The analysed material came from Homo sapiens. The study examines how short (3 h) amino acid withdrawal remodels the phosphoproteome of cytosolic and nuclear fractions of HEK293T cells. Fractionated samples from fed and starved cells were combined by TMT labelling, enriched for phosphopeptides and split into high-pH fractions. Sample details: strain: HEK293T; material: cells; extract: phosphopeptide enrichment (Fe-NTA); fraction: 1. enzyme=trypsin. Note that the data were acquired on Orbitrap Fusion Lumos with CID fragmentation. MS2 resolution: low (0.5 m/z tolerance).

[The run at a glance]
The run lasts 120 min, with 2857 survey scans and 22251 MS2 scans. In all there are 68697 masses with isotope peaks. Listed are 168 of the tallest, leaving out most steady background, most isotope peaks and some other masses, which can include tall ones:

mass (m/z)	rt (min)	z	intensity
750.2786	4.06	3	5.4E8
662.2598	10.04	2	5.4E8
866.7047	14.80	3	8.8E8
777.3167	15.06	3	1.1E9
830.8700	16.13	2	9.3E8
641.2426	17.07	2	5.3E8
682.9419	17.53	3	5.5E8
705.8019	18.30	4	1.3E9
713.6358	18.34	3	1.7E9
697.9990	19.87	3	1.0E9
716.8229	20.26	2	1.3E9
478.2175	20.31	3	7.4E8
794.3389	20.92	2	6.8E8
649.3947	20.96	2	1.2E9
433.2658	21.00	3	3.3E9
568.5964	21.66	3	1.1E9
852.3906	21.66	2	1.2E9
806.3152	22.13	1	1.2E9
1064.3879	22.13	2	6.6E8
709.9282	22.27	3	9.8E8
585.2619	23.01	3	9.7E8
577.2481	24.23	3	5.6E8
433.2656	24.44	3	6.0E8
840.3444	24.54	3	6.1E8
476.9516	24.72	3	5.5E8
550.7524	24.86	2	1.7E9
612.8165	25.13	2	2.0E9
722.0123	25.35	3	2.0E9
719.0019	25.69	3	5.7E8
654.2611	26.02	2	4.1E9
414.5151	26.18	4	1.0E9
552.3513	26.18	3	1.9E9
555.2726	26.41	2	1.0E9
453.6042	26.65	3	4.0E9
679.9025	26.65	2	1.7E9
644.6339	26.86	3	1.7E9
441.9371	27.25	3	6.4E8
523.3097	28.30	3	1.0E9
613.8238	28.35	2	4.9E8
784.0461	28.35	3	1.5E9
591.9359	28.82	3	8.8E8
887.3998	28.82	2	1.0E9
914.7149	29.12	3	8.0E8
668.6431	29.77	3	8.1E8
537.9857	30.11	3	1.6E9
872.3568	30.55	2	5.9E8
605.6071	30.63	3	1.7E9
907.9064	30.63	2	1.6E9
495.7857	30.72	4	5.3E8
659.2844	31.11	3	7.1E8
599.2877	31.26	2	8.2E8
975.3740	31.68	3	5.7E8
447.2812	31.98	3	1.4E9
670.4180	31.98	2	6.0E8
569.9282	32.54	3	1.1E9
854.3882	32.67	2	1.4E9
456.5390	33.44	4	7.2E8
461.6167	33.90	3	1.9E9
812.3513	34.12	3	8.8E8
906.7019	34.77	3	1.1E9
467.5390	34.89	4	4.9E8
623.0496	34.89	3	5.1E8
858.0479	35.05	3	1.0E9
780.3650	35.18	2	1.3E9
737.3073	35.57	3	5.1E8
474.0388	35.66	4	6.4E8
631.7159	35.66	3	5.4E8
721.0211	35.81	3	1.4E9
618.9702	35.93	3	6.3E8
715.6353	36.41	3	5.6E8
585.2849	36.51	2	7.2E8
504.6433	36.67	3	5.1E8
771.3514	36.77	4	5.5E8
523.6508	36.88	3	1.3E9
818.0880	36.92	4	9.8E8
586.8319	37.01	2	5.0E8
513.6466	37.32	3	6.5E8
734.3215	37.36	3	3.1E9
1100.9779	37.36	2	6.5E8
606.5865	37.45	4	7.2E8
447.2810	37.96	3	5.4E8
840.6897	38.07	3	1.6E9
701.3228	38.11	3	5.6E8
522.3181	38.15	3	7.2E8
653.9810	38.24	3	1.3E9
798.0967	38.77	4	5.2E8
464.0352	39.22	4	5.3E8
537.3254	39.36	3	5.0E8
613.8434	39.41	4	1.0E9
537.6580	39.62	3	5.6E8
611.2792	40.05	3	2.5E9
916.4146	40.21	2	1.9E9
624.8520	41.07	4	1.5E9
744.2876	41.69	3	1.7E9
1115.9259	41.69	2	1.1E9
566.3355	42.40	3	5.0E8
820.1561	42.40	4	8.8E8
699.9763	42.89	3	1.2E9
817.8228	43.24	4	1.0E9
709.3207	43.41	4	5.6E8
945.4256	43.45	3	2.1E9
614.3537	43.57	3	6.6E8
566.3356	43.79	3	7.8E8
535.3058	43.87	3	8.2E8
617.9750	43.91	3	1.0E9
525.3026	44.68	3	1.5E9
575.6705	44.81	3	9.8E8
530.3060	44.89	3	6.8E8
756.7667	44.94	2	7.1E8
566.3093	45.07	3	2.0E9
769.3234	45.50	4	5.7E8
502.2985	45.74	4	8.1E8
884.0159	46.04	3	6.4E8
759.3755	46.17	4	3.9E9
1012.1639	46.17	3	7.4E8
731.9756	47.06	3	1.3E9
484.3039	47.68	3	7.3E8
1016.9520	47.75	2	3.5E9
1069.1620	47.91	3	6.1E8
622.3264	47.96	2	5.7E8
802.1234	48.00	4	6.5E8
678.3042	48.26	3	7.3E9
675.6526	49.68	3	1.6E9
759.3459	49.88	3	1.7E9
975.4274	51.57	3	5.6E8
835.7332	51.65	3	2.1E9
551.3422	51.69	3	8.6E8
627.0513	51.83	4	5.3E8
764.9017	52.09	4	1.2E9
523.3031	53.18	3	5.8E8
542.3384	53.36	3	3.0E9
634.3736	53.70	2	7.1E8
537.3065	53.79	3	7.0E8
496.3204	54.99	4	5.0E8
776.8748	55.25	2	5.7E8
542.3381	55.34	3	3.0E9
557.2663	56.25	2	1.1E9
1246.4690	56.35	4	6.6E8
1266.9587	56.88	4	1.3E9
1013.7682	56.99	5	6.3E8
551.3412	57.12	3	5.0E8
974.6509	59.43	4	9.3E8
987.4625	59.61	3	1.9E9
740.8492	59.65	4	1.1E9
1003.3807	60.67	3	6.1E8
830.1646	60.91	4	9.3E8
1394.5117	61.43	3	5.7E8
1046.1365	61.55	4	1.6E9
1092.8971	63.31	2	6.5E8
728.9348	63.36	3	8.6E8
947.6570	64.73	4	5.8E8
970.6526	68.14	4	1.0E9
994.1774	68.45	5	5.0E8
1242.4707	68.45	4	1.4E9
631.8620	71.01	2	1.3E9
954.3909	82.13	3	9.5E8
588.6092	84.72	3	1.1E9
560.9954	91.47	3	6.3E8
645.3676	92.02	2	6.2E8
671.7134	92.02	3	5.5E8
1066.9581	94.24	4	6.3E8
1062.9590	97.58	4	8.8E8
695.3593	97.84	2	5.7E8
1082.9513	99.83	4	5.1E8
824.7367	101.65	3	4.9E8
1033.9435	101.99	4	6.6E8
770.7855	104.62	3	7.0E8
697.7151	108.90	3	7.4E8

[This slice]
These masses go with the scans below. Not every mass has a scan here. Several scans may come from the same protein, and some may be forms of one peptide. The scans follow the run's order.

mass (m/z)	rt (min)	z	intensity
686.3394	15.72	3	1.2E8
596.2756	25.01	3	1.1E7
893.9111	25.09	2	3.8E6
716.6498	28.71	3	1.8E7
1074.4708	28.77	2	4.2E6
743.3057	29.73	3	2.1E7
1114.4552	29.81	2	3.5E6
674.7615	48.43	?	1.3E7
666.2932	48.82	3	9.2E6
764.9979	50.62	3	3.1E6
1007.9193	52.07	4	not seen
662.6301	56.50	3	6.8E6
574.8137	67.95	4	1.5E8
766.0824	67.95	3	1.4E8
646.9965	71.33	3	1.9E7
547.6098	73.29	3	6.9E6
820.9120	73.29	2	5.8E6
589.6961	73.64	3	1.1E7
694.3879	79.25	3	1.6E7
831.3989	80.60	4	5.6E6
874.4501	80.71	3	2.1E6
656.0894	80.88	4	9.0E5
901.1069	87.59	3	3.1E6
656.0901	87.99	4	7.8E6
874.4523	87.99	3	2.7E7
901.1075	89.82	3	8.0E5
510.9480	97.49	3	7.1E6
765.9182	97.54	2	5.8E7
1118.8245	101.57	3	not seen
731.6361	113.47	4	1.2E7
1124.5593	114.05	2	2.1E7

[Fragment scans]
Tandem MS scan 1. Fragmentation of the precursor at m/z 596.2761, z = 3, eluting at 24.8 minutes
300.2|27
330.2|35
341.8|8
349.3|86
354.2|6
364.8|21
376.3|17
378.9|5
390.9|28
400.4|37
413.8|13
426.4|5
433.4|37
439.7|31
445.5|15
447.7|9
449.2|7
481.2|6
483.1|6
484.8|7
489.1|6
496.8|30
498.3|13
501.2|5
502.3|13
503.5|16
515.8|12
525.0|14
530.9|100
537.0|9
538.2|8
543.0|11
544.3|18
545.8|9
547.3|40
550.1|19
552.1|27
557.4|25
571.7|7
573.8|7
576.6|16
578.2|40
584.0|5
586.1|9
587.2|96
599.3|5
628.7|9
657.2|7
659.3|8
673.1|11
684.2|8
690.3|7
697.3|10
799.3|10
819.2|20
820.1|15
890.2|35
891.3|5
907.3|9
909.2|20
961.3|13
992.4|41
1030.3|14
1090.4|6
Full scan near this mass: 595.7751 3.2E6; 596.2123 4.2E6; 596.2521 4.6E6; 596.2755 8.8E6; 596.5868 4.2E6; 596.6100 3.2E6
Peak assignments:
376.3 → y1
433.4 → y2
659.3 → y4
330.2 → y4++
413.8 → y5++
449.2 → y6++
484.8 → y7++
690.3 → b4
819.2 → b5
890.2 → b6
445.5 → b6++
961.3 → b7
481.2 → b7++
364.8 → y5-H3PO4++
799.3 → y6-H3PO4
400.4 → y6-H3PO4++
673.1 → y11-H3PO4++
1030.3 → b8-H3PO4
515.8 → b8-H3PO4++
628.7 → b10-H3PO4++
657.2 → b11-H3PO4++
697.3 → b11-H2O++
891.3 → b6 isotope
Proposed peptide: (tmt)-DSEEEAAS(ph)PEGK(tmt) [confident]
Protein: Fanconi anemia group E protein (FANCE, Q9HB96)

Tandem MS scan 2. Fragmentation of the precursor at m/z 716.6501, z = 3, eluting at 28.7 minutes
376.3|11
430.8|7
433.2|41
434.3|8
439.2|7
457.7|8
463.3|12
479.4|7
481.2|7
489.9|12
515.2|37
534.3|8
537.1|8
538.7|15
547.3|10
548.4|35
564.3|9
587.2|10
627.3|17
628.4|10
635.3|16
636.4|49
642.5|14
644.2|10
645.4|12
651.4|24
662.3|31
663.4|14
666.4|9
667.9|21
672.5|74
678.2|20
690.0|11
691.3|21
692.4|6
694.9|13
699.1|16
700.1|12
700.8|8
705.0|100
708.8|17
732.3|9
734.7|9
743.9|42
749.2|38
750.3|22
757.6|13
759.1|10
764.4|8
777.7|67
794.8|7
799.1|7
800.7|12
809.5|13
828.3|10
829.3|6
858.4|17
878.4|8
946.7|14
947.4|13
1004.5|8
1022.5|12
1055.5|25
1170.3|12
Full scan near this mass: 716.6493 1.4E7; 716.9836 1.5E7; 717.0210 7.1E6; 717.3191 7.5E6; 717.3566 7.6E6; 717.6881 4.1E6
Peak assignments:
376.3 → y1
433.2 → y2
548.4 → y3
662.3 → y4
749.2 → y5
439.2 → y6++
489.9 → y7++
547.3 → y8++
1055.5 → b7
1170.3 → b8
636.4 → b9++
743.9 → b11++
800.7 → b12++
858.4 → b13++
732.3 → y5-NH3
828.3 → b6-H3PO4
479.4 → b7-H3PO4++
537.1 → b8-H3PO4++
587.2 → b9-H3PO4++
627.3 → b9-H2O++
651.4 → b10-H3PO4++
691.3 → b10-H2O++
694.9 → b11-H3PO4++
809.5 → b13-H3PO4++
434.3 → y2 isotope
663.4 → y4 isotope
750.3 → y5 isotope
829.3 → b6-H3PO4 isotope
Proposed peptide: (tmt)-VDEDS(ph)AEDTQSNDGK(tmt) [confident]
Protein: STE20-like serine/threonine-protein kinase (SLK, Q9H2G2)

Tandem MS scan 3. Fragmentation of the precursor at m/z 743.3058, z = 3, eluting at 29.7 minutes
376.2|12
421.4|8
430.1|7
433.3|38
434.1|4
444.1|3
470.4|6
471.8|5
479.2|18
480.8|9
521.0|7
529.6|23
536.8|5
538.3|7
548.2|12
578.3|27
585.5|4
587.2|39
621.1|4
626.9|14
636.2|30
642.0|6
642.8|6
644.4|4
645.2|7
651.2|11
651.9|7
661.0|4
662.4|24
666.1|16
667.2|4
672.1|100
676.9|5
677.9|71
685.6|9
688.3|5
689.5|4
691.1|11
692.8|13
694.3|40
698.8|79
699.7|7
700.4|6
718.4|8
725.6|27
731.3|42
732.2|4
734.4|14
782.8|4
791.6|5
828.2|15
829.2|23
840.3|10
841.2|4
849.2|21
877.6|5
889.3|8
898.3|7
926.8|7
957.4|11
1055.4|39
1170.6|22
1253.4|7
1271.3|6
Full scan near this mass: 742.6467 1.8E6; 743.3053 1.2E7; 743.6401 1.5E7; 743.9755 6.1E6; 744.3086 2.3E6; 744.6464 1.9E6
Compared with scan 2, the neutral mass is about 79.97 Da heavier. The peaks in common include scan 2's b7, b8, b9++, y1, y2, y3 and y4. Moved by the same mass, divided by the ion's charge: scan 2's y5 to 829.2, y7++ to 529.6.
Peak assignments:
376.2 → y1
433.3 → y2
548.2 → y3
662.4 → y4
829.2 → y5
957.4 → y6
529.6 → y7++
444.1 → b2
688.3 → b4
1055.4 → b7
1170.6 → b8
1271.3 → b9
636.2 → b9++
700.4 → b10++
926.8 → b14++
645.2 → y4-NH3
731.3 → y5-H3PO4
480.8 → y7-H3PO4++
538.3 → y8-H3PO4++
578.3 → y8-H2O++
536.8 → b8-H3PO4++
1253.4 → b9-H2O
651.2 → b10-H3PO4++
849.2 → b13-H3PO4++
889.3 → b13-H2O++
479.2 → b7-H3PO4++ or y6++
587.2 → y8++ or b9-H3PO4++
828.2 → y12++ or b6-H3PO4
434.1 → y2 isotope
732.2 → y5-H3PO4 isotope
Proposed peptide: (tmt)-VDEDS(ph)AEDTQS(ph)NDGK(tmt) [confident]
Protein: STE20-like serine/threonine-protein kinase (SLK, Q9H2G2)

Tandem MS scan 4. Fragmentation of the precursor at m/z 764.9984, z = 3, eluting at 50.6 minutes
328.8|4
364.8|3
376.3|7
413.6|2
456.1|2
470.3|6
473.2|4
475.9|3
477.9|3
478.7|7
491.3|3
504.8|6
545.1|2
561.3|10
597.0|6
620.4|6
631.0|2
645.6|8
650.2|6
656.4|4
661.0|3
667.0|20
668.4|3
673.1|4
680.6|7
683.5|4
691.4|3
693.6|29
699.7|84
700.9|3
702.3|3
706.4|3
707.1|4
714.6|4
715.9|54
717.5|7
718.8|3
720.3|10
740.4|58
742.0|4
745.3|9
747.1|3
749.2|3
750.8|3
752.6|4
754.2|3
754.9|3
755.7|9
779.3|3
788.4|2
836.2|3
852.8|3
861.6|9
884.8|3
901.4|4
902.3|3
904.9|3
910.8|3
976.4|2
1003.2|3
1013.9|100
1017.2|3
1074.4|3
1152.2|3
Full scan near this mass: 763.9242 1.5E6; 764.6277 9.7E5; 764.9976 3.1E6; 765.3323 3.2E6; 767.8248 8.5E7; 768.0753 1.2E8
Peak assignments:
376.3 → y1
491.3 → y2
620.4 → y3
1074.4 → y7
473.2 → y2-H2O
364.8 → b5-H3PO4++
504.8 → b7-H3PO4++
561.3 → b8-H3PO4++
597.0 → b9-H3PO4++
720.3 → b10-H2O++
788.4 → b12-H3PO4++
852.8 → b13-H3PO4++
Proposed peptide: (tmt)-RASS(ph)DLS(ph)IAS(ph)SEEDK(tmt) [tentative] or (tmt)-RAS(ph)SDLS(ph)IAS(ph)SEEDK(tmt) [doubtful] or (tmt)-RASS(ph)DLS(ph)IASS(ph)EEDK(tmt) [doubtful] or (tmt)-RAS(ph)SDLS(ph)IASS(ph)EEDK(tmt) [doubtful]
Protein: STE20-like serine/threonine-protein kinase (SLK, Q9H2G2)

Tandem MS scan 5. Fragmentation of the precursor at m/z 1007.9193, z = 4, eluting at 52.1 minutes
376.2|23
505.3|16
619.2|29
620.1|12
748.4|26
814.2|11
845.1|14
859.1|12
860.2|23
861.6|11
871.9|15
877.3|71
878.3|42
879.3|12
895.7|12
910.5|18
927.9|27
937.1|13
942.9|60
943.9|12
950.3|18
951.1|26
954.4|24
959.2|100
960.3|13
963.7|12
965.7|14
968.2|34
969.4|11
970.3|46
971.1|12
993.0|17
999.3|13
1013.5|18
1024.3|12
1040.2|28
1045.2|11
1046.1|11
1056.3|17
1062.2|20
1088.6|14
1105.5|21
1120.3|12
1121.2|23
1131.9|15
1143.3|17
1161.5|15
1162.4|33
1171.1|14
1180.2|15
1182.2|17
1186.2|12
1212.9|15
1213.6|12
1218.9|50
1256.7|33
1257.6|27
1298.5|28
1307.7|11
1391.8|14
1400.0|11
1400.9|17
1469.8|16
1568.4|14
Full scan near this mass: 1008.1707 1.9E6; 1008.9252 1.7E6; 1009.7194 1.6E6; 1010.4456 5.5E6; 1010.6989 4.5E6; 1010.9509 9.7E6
Peak assignments:
376.2 → y1
505.3 → y2
619.2 → y3
748.4 → y4
877.3 → y5
999.3 → b15++
1056.3 → b16++
1120.3 → b17++
1171.1 → b18++
1256.7 → b20++
1400.0 → b23++
968.2 → y16-H3PO4++
1143.3 → y18++ or y19-H3PO4++
1162.4 → b18-H2O++ or b18-NH3++
620.1 → y3 isotope
878.3 → y5 isotope
Proposed peptide: (tmt)-IES(ph)DTEETQDTSVDHNETGNTGES(ph)SVEENEK(tmt) [doubtful] or (tmt)-IES(ph)DTEETQDTSVDHNETGNTGESS(ph)VEENEK(tmt) [doubtful] or (tmt)-IESDTEETQDTS(ph)VDHNETGNTGES(ph)SVEENEK(tmt) [doubtful] or (tmt)-IESDT(ph)EETQDTSVDHNETGNTGES(ph)SVEENEK(tmt) [doubtful]
Protein: ATPase family AAA domain-containing protein 2 (ATAD2, Q6PL18), if the peptide is right

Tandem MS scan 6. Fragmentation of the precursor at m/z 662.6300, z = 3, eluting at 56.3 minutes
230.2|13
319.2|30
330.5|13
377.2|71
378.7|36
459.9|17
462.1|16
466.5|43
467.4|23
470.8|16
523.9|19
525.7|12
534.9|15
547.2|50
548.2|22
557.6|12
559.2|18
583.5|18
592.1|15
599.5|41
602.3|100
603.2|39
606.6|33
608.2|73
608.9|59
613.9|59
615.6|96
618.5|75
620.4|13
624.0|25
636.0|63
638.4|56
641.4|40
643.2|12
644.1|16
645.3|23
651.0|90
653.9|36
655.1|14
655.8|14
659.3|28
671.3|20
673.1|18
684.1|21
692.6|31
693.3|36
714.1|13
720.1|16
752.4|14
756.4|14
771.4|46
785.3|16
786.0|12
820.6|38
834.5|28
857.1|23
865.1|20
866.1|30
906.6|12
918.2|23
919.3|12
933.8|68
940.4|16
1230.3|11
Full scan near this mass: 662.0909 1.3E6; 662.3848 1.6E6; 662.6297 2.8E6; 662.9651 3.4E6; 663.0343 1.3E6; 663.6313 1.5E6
Peak assignments:
319.2 → y3
547.2 → y5
714.1 → y6
771.4 → y7
918.2 → y8
459.9 → y8++
523.9 → y9++
692.6 → y13++
377.2 → b1
602.3 → b3
659.3 → b4
940.4 → b7
534.9 → b8++
608.2 → b9++
834.5 → b13++
906.6 → b15++
641.4 → b4-H2O
599.5 → b9-H2O++
671.3 → b11-H3PO4++
720.1 → b12-H3PO4++
785.3 → b13-H3PO4++
615.6 → y11++ or y12-H3PO4++
756.4 → b5 or y15-H3PO4++
548.2 → y5 isotope
603.2 → b3 isotope
919.3 → y8 isotope
Proposed peptide: (tmt)-FPQGPPSQM(ox)GS(ph)PMGSR [confident]
Protein: Paraspeckle component 1 (PSPC1, Q8WXF1)

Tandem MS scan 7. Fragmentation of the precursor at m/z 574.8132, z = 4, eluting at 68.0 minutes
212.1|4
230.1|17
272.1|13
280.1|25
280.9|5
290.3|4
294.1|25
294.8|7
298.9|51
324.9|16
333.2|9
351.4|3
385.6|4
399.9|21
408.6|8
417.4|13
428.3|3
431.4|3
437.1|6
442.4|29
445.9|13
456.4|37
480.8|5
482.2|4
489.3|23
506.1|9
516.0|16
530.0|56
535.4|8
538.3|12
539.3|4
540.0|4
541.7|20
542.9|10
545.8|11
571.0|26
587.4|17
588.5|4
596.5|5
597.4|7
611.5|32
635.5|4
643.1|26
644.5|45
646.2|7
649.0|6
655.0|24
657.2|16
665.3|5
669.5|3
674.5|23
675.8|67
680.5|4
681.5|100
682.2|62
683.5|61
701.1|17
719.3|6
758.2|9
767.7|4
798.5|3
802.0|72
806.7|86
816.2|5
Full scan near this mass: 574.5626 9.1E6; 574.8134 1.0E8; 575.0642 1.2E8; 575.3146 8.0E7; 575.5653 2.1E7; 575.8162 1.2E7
Peak assignments:
272.1 → y2
428.3 → y3
596.5 → y5
298.9 → y5++
587.4 → b1
798.5 → b3
399.9 → b3++
456.4 → b4++
530.0 → b5++
611.5 → b6++
655.0 → b7++
683.5 → b8++
767.7 → b10++
665.3 → y6-H3PO4
417.4 → y8-H3PO4++
445.9 → y9-H3PO4++
489.3 → y10-H3PO4++
644.5 → y12-H3PO4++
701.1 → y13-H3PO4++
674.5 → b8-H2O++
802.0 → b11-H3PO4++
538.3 → y10++ or y14+++
675.8 → b14+++ or b15-H3PO4+++
806.7 → y15-H3PO4++ or y14++
588.5 → b1 isotope
Proposed peptide: (tmt)-K(tmt)PNIFYSGPAS(ph)PARPR [confident]
Protein: ATPase family AAA domain-containing protein 2 (ATAD2, Q6PL18)

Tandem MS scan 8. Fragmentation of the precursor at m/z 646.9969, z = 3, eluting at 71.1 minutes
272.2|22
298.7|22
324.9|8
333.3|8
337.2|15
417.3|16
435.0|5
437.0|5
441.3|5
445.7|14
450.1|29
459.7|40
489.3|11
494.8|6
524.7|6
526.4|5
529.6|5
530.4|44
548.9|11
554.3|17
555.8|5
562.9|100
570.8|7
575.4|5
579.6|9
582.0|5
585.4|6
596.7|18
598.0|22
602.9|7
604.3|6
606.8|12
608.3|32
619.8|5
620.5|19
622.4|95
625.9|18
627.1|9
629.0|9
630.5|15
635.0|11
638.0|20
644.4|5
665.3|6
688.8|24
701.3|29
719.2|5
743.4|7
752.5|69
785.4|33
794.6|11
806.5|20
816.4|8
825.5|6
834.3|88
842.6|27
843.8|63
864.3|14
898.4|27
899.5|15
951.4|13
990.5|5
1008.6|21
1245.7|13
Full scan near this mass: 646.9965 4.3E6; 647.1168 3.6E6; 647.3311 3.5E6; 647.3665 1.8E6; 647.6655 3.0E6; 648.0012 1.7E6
Compared with scan 7, the neutral mass is about 357.25 Da lighter. Recurring here: that scan's y2 and y5++. Moved by the same mass: scan 7's b3 to 441.3 (b2 here).
Peak assignments:
272.2 → y2
298.7 → y5++
494.8 → y9++
619.8 → y11++
441.3 → b2
554.3 → b3
701.3 → b4
864.3 → b5
951.4 → b6
1008.6 → b7
665.3 → y6-H3PO4
333.3 → y6-H3PO4++
816.4 → y7-H2O
417.3 → y8-H3PO4++
445.7 → y9-H3PO4++
489.3 → y10-H3PO4++
570.8 → y11-H3PO4++
644.4 → y12-H3PO4++
990.5 → b7-H2O
1245.7 → b10-H3PO4
785.4 → b13-H3PO4++
825.5 → b13-H2O++
526.4 → a3
Proposed peptide: (tmt)-PNIFYSGPAS(ph)PARPR [confident]
Protein: ATPase family AAA domain-containing protein 2 (ATAD2, Q6PL18)

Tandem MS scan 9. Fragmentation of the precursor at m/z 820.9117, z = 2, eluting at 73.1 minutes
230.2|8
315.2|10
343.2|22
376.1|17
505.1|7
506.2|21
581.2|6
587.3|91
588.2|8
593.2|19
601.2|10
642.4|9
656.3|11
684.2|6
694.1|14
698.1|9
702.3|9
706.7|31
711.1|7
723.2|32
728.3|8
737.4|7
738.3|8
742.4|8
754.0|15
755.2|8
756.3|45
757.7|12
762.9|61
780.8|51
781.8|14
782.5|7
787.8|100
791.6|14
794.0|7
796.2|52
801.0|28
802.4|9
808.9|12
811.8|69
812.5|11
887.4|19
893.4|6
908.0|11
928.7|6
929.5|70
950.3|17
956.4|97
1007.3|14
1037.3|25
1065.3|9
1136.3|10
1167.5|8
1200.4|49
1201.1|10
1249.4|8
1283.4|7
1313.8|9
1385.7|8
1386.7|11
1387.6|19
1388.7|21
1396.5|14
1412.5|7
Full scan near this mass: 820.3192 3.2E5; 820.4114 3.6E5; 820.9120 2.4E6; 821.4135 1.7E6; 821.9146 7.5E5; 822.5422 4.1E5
Peak assignments:
376.1 → y1
587.3 → y3
343.2 → b1
506.2 → b2
593.2 → b3
756.3 → b4
887.4 → b5
656.3 → y4-H3PO4
950.3 → y6-H3PO4
1037.3 → y7-H3PO4
1200.4 → y8-H3PO4
738.3 → b4-H2O
956.4 → b6-H3PO4
1167.5 → b8-H3PO4
315.2 → a1
728.3 → a4
811.8 → prec-H2O++
588.2 → y3 isotope
Proposed peptide: (tmt)-IYSYMS(ph)PNK(tmt) [confident]
Protein: N-lysine methyltransferase KMT5A (KMT5A, Q9NQR1)

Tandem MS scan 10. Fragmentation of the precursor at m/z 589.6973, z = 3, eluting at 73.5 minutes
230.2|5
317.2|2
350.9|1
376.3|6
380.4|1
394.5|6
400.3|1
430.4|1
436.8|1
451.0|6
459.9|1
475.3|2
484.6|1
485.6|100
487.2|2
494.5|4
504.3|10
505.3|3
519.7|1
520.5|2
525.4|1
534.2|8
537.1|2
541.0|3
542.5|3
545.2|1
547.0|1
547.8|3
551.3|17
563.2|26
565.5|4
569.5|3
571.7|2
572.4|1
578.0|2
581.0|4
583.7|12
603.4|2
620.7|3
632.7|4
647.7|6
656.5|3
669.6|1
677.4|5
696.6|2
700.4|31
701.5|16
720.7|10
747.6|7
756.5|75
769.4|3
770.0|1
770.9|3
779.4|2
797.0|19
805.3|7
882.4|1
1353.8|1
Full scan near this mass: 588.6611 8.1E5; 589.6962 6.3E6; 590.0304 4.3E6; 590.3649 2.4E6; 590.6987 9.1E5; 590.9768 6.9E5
Peak assignments:
376.3 → y1
504.3 → y2
700.4 → y4
394.5 → b3++
451.0 → b4++
632.7 → b7++
696.6 → b8++
620.7 → y7-H3PO4++
485.6 → b5-H3PO4++
647.7 → b8-H3PO4++
505.3 → y2 isotope
701.5 → y4 isotope
Proposed peptide: (tmt)-SLK(tmt)LS(ph)PVQK(tmt) [confident]
Protein: X-linked retinitis pigmentosa GTPase regulator (RPGR, Q92834)

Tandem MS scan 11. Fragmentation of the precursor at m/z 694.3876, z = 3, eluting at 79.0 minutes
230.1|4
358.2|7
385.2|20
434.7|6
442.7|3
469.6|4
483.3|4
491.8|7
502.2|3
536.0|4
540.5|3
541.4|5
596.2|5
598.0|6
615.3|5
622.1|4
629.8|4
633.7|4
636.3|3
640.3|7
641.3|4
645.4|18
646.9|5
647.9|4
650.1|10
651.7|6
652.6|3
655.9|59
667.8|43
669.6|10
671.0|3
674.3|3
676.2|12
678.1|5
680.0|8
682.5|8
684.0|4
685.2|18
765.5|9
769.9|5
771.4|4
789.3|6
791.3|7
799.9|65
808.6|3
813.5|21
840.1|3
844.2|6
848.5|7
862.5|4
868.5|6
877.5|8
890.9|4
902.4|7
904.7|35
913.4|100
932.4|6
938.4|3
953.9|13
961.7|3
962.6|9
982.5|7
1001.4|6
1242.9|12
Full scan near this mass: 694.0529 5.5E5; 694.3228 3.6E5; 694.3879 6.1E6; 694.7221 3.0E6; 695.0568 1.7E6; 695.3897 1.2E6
Peak assignments:
385.2 → y3
646.9 → y9++
862.5 → y14++
358.2 → b1
502.2 → b3
615.3 → b4
789.3 → b6
902.4 → b7
1001.4 → b8
765.5 → b11++
953.9 → b14++
868.5 → y6-H3PO4
434.7 → y6-H3PO4++
982.5 → y7-H3PO4
491.8 → y7-H3PO4++
598.0 → y9-H3PO4++
769.9 → y13-H3PO4++
813.5 → y14-H3PO4++
771.4 → b6-H2O
799.9 → b12-H3PO4++
848.5 → b13-H3PO4++
685.2 → y11-H3PO4++ or b5-NH3
Proposed peptide: (tmt)-QSGLSSLVNGK(tmt)S(ph)PIR [confident]
Protein: E3 ubiquitin-protein ligase TRIM33 (TRIM33, Q9UPN9)

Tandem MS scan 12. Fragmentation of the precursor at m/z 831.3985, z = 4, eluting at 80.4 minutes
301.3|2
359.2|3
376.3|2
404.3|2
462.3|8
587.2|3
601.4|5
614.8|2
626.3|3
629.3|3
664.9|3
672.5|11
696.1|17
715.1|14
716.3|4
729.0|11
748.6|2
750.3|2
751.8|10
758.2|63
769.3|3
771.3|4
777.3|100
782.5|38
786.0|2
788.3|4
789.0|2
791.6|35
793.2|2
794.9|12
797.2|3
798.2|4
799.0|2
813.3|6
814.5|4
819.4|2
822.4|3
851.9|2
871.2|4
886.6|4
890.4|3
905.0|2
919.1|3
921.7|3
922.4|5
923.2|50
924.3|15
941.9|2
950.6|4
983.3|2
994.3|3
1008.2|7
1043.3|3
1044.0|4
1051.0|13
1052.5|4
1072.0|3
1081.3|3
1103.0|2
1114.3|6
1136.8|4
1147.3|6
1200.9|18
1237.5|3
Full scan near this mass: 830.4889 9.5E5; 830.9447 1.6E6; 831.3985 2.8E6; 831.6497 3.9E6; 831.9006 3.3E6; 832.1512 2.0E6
Peak assignments:
769.3 → y7
923.2 → y9
994.3 → y10
1051.0 → y11
813.3 → b6
729.0 → b13++
950.6 → b18++
672.5 → b19+++
1043.3 → b20++
696.1 → b20+++
1072.0 → b21++
715.1 → b21+++
758.2 → b22+++
777.3 → b23+++
1200.9 → b24++
1081.3 → y25-H3PO4++
794.9 → b24-H2O+++ or b24-NH3+++
924.3 → y9 isotope
Proposed peptide: (tmt)-AQVLATIHGHAGAFPAAGDAGEGAPGGGSS(ph)PER [leaning] or (tmt)-AQVLATIHGHAGAFPAAGDAGEGAPGGGS(ph)SPER [doubtful]
Protein: Proline and serine-rich protein 2 (PROSER2, Q86WR7)

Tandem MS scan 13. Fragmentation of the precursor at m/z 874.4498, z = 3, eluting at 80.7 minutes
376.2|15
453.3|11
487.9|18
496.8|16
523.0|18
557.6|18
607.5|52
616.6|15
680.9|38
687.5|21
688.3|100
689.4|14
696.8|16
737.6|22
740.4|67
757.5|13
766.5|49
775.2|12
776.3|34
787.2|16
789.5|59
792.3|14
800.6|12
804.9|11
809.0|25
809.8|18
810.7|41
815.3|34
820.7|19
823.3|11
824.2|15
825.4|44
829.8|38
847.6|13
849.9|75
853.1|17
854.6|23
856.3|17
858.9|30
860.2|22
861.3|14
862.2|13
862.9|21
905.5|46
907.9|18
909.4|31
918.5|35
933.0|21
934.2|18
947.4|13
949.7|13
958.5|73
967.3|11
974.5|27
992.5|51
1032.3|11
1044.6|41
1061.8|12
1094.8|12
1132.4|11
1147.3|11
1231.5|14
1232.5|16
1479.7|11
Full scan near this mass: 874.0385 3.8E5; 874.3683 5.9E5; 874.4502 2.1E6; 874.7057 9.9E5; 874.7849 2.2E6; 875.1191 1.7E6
Peak assignments:
376.2 → y1
688.3 → y4
789.5 → y5
947.4 → y7
1044.6 → y8
523.0 → y8++
815.3 → y13++
858.9 → y14++
905.5 → b6
453.3 → b6++
992.5 → b7
496.8 → b7++
974.5 → b7-H2O
1479.7 → b12-H3PO4
740.4 → b12-H3PO4++
907.9 → b15-H2O++
918.5 → b16-H3PO4++
958.5 → b16-H2O++
766.5 → y13-H3PO4++ or y12++
967.3 → b16++ or b17-H3PO4++
689.4 → y4 isotope
Proposed peptide: (tmt)-SPHQLLSPSSFS(ph)PSATPSQK(tmt) [tentative] or (tmt)-SPHQLLSPSS(ph)FSPSATPSQK(tmt) [doubtful] or (tmt)-SPHQLLSPS(ph)SFSPSATPSQK(tmt) [doubtful]
Protein: DNA polymerase alpha subunit B (POLA2, Q14181)

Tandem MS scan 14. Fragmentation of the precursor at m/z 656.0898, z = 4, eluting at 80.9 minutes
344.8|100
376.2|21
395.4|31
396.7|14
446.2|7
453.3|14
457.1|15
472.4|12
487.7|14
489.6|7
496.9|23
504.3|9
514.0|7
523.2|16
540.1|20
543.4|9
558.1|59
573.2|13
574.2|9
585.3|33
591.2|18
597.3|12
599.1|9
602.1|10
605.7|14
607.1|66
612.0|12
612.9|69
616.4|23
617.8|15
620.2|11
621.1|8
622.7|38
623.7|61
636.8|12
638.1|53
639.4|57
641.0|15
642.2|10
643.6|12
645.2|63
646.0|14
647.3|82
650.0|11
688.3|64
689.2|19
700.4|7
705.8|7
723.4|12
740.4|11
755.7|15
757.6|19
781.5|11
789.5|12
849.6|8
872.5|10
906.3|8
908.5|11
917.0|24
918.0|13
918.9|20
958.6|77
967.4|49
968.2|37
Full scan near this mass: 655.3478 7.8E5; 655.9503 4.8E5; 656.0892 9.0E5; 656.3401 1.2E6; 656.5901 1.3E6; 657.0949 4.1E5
Peak assignments:
376.2 → y1
504.3 → y2
591.2 → y3
688.3 → y4
344.8 → y4++
395.4 → y5++
723.4 → y11++
396.7 → b5++
453.3 → b6++
496.9 → b7++
705.8 → b11++
917.0 → b15++
967.4 → b16++
906.3 → y15-H2O++
740.4 → b12-H3PO4++
789.5 → y5 or b12++
689.2 → y4 isotope
Proposed peptide: (tmt)-SPHQLLSPSSFS(ph)PSATPSQK(tmt) [tentative] or (tmt)-SPHQLLS(ph)PSSFSPSATPSQK(tmt) [doubtful] or (tmt)-SPHQLLSPSS(ph)FSPSATPSQK(tmt) [doubtful] or (tmt)-SPHQLLSPS(ph)SFSPSATPSQK(tmt) [doubtful]
Protein: DNA polymerase alpha subunit B (POLA2, Q14181)

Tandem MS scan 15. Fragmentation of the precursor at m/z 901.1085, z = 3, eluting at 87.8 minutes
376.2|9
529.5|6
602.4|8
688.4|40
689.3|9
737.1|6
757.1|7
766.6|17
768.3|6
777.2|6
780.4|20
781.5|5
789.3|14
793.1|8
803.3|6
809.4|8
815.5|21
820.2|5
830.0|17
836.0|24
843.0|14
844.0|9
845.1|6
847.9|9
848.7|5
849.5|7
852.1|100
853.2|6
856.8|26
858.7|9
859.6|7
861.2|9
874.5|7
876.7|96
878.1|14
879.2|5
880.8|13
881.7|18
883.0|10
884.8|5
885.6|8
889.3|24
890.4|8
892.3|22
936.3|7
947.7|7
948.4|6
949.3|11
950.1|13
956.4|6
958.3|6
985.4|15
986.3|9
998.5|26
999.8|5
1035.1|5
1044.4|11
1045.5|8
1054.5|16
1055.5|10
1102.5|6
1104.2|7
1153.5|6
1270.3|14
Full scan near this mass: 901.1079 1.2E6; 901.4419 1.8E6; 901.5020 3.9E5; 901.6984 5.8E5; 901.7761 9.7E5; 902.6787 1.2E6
Peak assignments:
376.2 → y1
688.4 → y4
789.3 → y5
1044.4 → y8
815.5 → y13++
878.1 → b13++
1054.5 → b7-H2O
780.4 → b12-H3PO4++
820.2 → b12-H2O++
958.3 → b16-H3PO4++
998.5 → b16-H2O++
766.6 → y13-H3PO4++ or y12++
689.3 → y4 isotope
1045.5 → y8 isotope
1055.5 → b7-H2O isotope
Proposed peptide: (tmt)-SPHQLLS(ph)PSSFS(ph)PSATPSQK(tmt) [doubtful] or (tmt)-S(ph)PHQLLSPSSFS(ph)PSATPSQK(tmt) [doubtful] or (tmt)-SPHQLLS(ph)PSS(ph)FSPSATPSQK(tmt) [doubtful] or (tmt)-S(ph)PHQLLS(ph)PSSFSPSATPSQK(tmt) [doubtful]
Protein: DNA polymerase alpha subunit B (POLA2, Q14181), if the peptide is right

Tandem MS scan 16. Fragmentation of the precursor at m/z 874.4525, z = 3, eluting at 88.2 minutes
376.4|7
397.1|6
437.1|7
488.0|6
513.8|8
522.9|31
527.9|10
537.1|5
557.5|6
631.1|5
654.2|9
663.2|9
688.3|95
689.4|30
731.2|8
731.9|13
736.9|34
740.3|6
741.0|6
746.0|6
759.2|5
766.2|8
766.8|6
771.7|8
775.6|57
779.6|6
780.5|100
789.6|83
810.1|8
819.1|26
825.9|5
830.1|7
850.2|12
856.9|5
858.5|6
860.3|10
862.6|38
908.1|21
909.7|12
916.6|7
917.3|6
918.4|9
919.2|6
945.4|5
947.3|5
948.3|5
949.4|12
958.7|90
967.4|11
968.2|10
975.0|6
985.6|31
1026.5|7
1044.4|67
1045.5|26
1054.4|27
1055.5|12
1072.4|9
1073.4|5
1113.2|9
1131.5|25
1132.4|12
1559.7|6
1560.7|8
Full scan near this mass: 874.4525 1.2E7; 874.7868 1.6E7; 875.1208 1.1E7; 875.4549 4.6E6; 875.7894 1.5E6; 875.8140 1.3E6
Peak assignments:
688.3 → y4
860.3 → y6
947.3 → y7
1044.4 → y8
522.9 → y8++
1131.5 → y9
775.6 → y13++
819.1 → y14++
1113.2 → y19++
397.1 → b1
631.1 → b3
759.2 → b4
1072.4 → b7
746.0 → b11++
789.6 → b12++
1026.5 → y8-H2O
1054.4 → b7-H2O
663.2 → b10-H2O++
736.9 → b11-H2O++
1559.7 → b12-H2O
740.3 → b12-H3PO4++
780.5 → b12-H2O++
908.1 → b15-H2O++
918.4 → b16-H3PO4++
967.4 → b16++ or b6-H2O
689.4 → y4 isotope
1045.5 → y8 isotope
1055.5 → b7-H2O isotope
1073.4 → b7 isotope
1132.4 → y9 isotope
Proposed peptide: (tmt)-S(ph)PHQLLSPSSFSPSATPSQK(tmt) [fairly confident]
Protein: DNA polymerase alpha subunit B (POLA2, Q14181)

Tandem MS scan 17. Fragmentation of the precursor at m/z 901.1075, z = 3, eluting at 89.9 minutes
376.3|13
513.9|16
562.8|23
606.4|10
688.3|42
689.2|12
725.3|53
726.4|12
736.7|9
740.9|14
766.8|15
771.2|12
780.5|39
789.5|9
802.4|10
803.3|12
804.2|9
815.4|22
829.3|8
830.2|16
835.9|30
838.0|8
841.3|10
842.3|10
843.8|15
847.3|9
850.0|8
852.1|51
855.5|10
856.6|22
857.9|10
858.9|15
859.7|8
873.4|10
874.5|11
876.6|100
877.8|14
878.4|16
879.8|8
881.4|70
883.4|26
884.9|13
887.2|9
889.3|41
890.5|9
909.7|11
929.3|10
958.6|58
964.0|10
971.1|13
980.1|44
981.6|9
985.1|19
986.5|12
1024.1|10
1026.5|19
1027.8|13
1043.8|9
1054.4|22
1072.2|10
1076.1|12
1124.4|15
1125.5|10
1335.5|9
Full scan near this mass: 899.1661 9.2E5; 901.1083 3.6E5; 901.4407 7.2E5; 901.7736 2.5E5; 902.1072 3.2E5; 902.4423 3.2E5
Peak assignments:
376.3 → y1
688.3 → y4
1124.4 → y8
562.8 → y8++
606.4 → y9++
815.4 → y13++
1076.1 → y17++
789.5 → b12++
838.0 → b13++
881.4 → b14++
1026.5 → y8-H3PO4
850.0 → y14-H3PO4++
780.5 → b12-H2O++
958.6 → b16-H3PO4++
766.8 → y12++ or y13-H3PO4++
689.2 → y4 isotope
1125.5 → y8 isotope
Proposed peptide: (tmt)-SPHQLLS(ph)PSSFSPSAT(ph)PSQK(tmt) [tentative] or (tmt)-S(ph)PHQLLSPSSFSPSAT(ph)PSQK(tmt) [doubtful] or (tmt)-SPHQLLS(ph)PSSFS(ph)PSATPSQK(tmt) [doubtful]
Protein: DNA polymerase alpha subunit B (POLA2, Q14181), if the peptide is right

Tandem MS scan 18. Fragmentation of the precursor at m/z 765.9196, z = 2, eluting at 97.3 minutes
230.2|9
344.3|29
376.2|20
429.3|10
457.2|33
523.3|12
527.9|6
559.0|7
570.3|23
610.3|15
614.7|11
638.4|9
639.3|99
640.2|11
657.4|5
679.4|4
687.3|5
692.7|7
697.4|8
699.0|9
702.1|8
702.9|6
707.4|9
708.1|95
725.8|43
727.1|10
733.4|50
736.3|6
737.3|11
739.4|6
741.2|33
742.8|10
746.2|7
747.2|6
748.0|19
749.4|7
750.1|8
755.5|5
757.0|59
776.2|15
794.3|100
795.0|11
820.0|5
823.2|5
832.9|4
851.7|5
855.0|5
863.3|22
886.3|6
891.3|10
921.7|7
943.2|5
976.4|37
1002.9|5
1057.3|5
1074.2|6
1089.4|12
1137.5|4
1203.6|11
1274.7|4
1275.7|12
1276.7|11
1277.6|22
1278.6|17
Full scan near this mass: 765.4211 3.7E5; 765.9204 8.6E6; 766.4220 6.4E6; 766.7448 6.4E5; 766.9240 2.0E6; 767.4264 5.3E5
Peak assignments:
376.2 → y1
523.3 → y2
610.3 → y3
697.4 → y4
794.3 → y5
344.3 → b1
457.2 → b2
570.3 → b3
737.3 → b4
679.4 → y4-H2O
863.3 → y6-H3PO4
976.4 → y7-H3PO4
639.3 → b4-H3PO4
736.3 → b5-H3PO4
1137.5 → b8-H2O
429.3 → a2
757.0 → prec-H2O++
640.2 → b4-H3PO4 isotope
Proposed peptide: (tmt)-NLLS(ph)PSSFK(tmt) [confident]
Protein: Zinc finger homeobox protein 4 (ZFHX4, Q86UP3)

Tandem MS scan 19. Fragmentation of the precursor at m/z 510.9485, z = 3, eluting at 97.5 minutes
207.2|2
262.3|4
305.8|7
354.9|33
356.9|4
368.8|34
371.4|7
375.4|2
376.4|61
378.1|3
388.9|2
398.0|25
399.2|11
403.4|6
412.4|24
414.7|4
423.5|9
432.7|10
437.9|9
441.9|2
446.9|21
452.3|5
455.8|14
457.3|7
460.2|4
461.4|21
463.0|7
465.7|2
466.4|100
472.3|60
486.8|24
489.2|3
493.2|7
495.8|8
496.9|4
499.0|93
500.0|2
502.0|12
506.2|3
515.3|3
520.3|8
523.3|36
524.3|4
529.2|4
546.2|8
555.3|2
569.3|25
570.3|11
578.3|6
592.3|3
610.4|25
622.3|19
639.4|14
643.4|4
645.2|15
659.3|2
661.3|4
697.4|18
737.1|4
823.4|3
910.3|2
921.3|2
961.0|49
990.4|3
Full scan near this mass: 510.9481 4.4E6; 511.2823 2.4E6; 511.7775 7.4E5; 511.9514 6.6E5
Same neutral mass as scan 18, in a different charge state and at about the same time. The peaks in common include scan 18's b2, y1, y2, y3 and y4.
Peak assignments:
376.4 → y1
523.3 → y2
610.4 → y3
697.4 → y4
398.0 → y5++
457.3 → b2
921.3 → b6
461.4 → b6++
578.3 → b8++
592.3 → y3-H2O
472.3 → y6-H2O++
639.4 → b4-H3PO4
368.8 → b5-H3PO4++
823.4 → b6-H3PO4
412.4 → b6-H3PO4++
990.4 → b7-H2O
455.8 → b7-H3PO4++
569.3 → b8-H2O++
524.3 → y2 isotope
Proposed peptide: (tmt)-NLLS(ph)PSSFK(tmt) [confident]
Protein: Zinc finger homeobox protein 4 (ZFHX4, Q86UP3)

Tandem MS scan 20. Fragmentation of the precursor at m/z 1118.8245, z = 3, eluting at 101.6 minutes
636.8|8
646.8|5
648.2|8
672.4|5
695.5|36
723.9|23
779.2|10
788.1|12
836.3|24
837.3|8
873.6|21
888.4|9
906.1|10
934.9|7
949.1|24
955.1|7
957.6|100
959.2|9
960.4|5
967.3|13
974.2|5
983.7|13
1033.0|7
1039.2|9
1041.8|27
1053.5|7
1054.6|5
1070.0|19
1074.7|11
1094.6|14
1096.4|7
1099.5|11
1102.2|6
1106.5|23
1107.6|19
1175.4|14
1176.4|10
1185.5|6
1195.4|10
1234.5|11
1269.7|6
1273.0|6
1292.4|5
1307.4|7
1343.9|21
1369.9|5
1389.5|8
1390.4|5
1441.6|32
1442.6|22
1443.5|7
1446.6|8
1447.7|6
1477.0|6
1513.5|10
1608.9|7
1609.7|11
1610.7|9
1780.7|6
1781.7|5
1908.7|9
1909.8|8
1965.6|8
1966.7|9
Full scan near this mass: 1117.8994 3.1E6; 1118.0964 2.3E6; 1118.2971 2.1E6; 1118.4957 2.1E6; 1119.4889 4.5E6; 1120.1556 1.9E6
Peak assignments:
648.2 → y5
779.2 → y6
836.3 → y7
967.3 → y8
1195.4 → y10
1292.4 → y11
646.8 → y11++
1389.5 → y12
695.5 → y12++
1446.6 → y13
723.9 → y13++
788.1 → y14++
873.6 → y16++
957.6 → y18++
1041.8 → y20++
888.4 → b7
1106.5 → b9
1441.6 → b12
1609.7 → b14
1780.7 → b16
1908.7 → b17
955.1 → b17++
983.7 → b18++
672.4 → b12-H3PO4++
906.1 → b17-H3PO4++
837.3 → y7 isotope
1107.6 → b9 isotope
1390.4 → y12 isotope
1447.7 → y13 isotope
1610.7 → b14 isotope
1781.7 → b16 isotope
1909.8 → b17 isotope
Proposed peptide: (tmt)-GAINMGDAFS(ph)PAPAGNQGPPPMMGMNMNNR [confident]
Protein: Paraspeckle component 1 (PSPC1, Q8WXF1)

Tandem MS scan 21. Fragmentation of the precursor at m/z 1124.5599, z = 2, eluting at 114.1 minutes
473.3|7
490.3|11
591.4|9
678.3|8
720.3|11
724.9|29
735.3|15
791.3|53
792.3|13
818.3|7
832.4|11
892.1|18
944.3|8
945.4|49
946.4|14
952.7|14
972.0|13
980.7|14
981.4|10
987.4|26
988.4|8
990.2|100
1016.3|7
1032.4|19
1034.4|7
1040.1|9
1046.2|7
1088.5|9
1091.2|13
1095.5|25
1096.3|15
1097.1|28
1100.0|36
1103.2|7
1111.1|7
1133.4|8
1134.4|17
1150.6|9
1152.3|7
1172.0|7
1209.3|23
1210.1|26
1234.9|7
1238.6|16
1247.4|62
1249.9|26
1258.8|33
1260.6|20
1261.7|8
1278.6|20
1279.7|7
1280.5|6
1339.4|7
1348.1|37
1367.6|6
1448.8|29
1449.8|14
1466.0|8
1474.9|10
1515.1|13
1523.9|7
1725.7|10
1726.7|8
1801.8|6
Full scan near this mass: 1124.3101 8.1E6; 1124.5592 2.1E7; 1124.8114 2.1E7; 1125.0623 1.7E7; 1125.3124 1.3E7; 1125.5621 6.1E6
Peak assignments: none
Proposed peptide: unassigned

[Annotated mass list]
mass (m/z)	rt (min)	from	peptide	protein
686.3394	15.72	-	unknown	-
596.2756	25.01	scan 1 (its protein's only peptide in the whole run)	(tmt)-DSEEEAAS(ph)PEGK(tmt)	FANCE (rests on one peptide)
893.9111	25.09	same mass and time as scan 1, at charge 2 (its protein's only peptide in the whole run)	(tmt)-DSEEEAAS(ph)PEGK(tmt)	FANCE (rests on one peptide)
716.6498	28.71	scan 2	(tmt)-VDEDS(ph)AEDTQSNDGK(tmt)	SLK
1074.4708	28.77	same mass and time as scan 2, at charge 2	(tmt)-VDEDS(ph)AEDTQSNDGK(tmt)	SLK
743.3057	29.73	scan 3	(tmt)-VDEDS(ph)AEDTQS(ph)NDGK(tmt)	SLK
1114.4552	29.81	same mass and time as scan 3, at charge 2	(tmt)-VDEDS(ph)AEDTQS(ph)NDGK(tmt)	SLK
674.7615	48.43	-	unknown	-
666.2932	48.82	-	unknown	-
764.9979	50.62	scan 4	(tmt)-RASS(ph)DLS(ph)IAS(ph)SEEDK(tmt) (site uncertain)	SLK
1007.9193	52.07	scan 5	(tmt)-IES(ph)DTEETQDTSVDHNETGNTGES(ph)SVEENEK(tmt) (only a guess)	ATAD2, if the peptide is right
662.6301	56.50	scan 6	(tmt)-FPQGPPSQM(ox)GS(ph)PMGSR	PSPC1
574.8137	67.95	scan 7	(tmt)-K(tmt)PNIFYSGPAS(ph)PARPR	ATAD2
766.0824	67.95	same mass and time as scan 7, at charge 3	(tmt)-K(tmt)PNIFYSGPAS(ph)PARPR	ATAD2
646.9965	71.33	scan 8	(tmt)-PNIFYSGPAS(ph)PARPR	ATAD2
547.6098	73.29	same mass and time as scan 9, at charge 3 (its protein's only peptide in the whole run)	(tmt)-IYSYMS(ph)PNK(tmt)	KMT5A (rests on one peptide)
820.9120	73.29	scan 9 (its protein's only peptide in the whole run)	(tmt)-IYSYMS(ph)PNK(tmt)	KMT5A (rests on one peptide)
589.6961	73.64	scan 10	(tmt)-SLK(tmt)LS(ph)PVQK(tmt)	RPGR
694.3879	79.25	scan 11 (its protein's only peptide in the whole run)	(tmt)-QSGLSSLVNGK(tmt)S(ph)PIR	TRIM33 (rests on one peptide)
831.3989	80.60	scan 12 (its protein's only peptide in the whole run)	(tmt)-AQVLATIHGHAGAFPAAGDAGEGAPGGGSS(ph)PER (site uncertain)	PROSER2 (rests on one peptide)
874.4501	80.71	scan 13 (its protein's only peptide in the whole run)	(tmt)-SPHQLLSPSSFS(ph)PSATPSQK(tmt) (site uncertain)	POLA2 (rests on one peptide)
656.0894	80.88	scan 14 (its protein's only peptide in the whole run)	(tmt)-SPHQLLSPSSFS(ph)PSATPSQK(tmt) (site uncertain)	POLA2 (rests on one peptide)
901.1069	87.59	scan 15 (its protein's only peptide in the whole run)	(tmt)-SPHQLLS(ph)PSSFS(ph)PSATPSQK(tmt) (only a guess)	POLA2, if the peptide is right (rests on one peptide)
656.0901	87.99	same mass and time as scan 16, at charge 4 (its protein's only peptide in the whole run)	(tmt)-S(ph)PHQLLSPSSFSPSATPSQK(tmt)	POLA2 (rests on one peptide)
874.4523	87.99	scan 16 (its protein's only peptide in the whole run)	(tmt)-S(ph)PHQLLSPSSFSPSATPSQK(tmt)	POLA2 (rests on one peptide)
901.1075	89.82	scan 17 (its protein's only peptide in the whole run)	(tmt)-SPHQLLS(ph)PSSFSPSAT(ph)PSQK(tmt) (only a guess)	POLA2, if the peptide is right (rests on one peptide)
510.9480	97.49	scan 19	(tmt)-NLLS(ph)PSSFK(tmt)	ZFHX4
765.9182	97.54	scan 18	(tmt)-NLLS(ph)PSSFK(tmt)	ZFHX4
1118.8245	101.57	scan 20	(tmt)-GAINMGDAFS(ph)PAPAGNQGPPPMMGMNMNNR	PSPC1
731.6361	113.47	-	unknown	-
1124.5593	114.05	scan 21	unknown	-

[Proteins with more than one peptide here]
- Scans 2, 3 and 4: 2 peptides of STE20-like serine/threonine-protein kinase (SLK, Q9H2G2). These scans cover residues 338-352 and 561-575 of its 1235 residues.
- Scans 6 and 20: 2 peptides of Paraspeckle component 1 (PSPC1, Q8WXF1). These scans cover residues 400-429 and 467-482 of its 523 residues.
- Scans 7 and 8: 2 peptides of ATPase family AAA domain-containing protein 2 (ATAD2, Q6PL18). These scans cover residues 317-332 of its 1390 residues. Scan 5 may belong here too.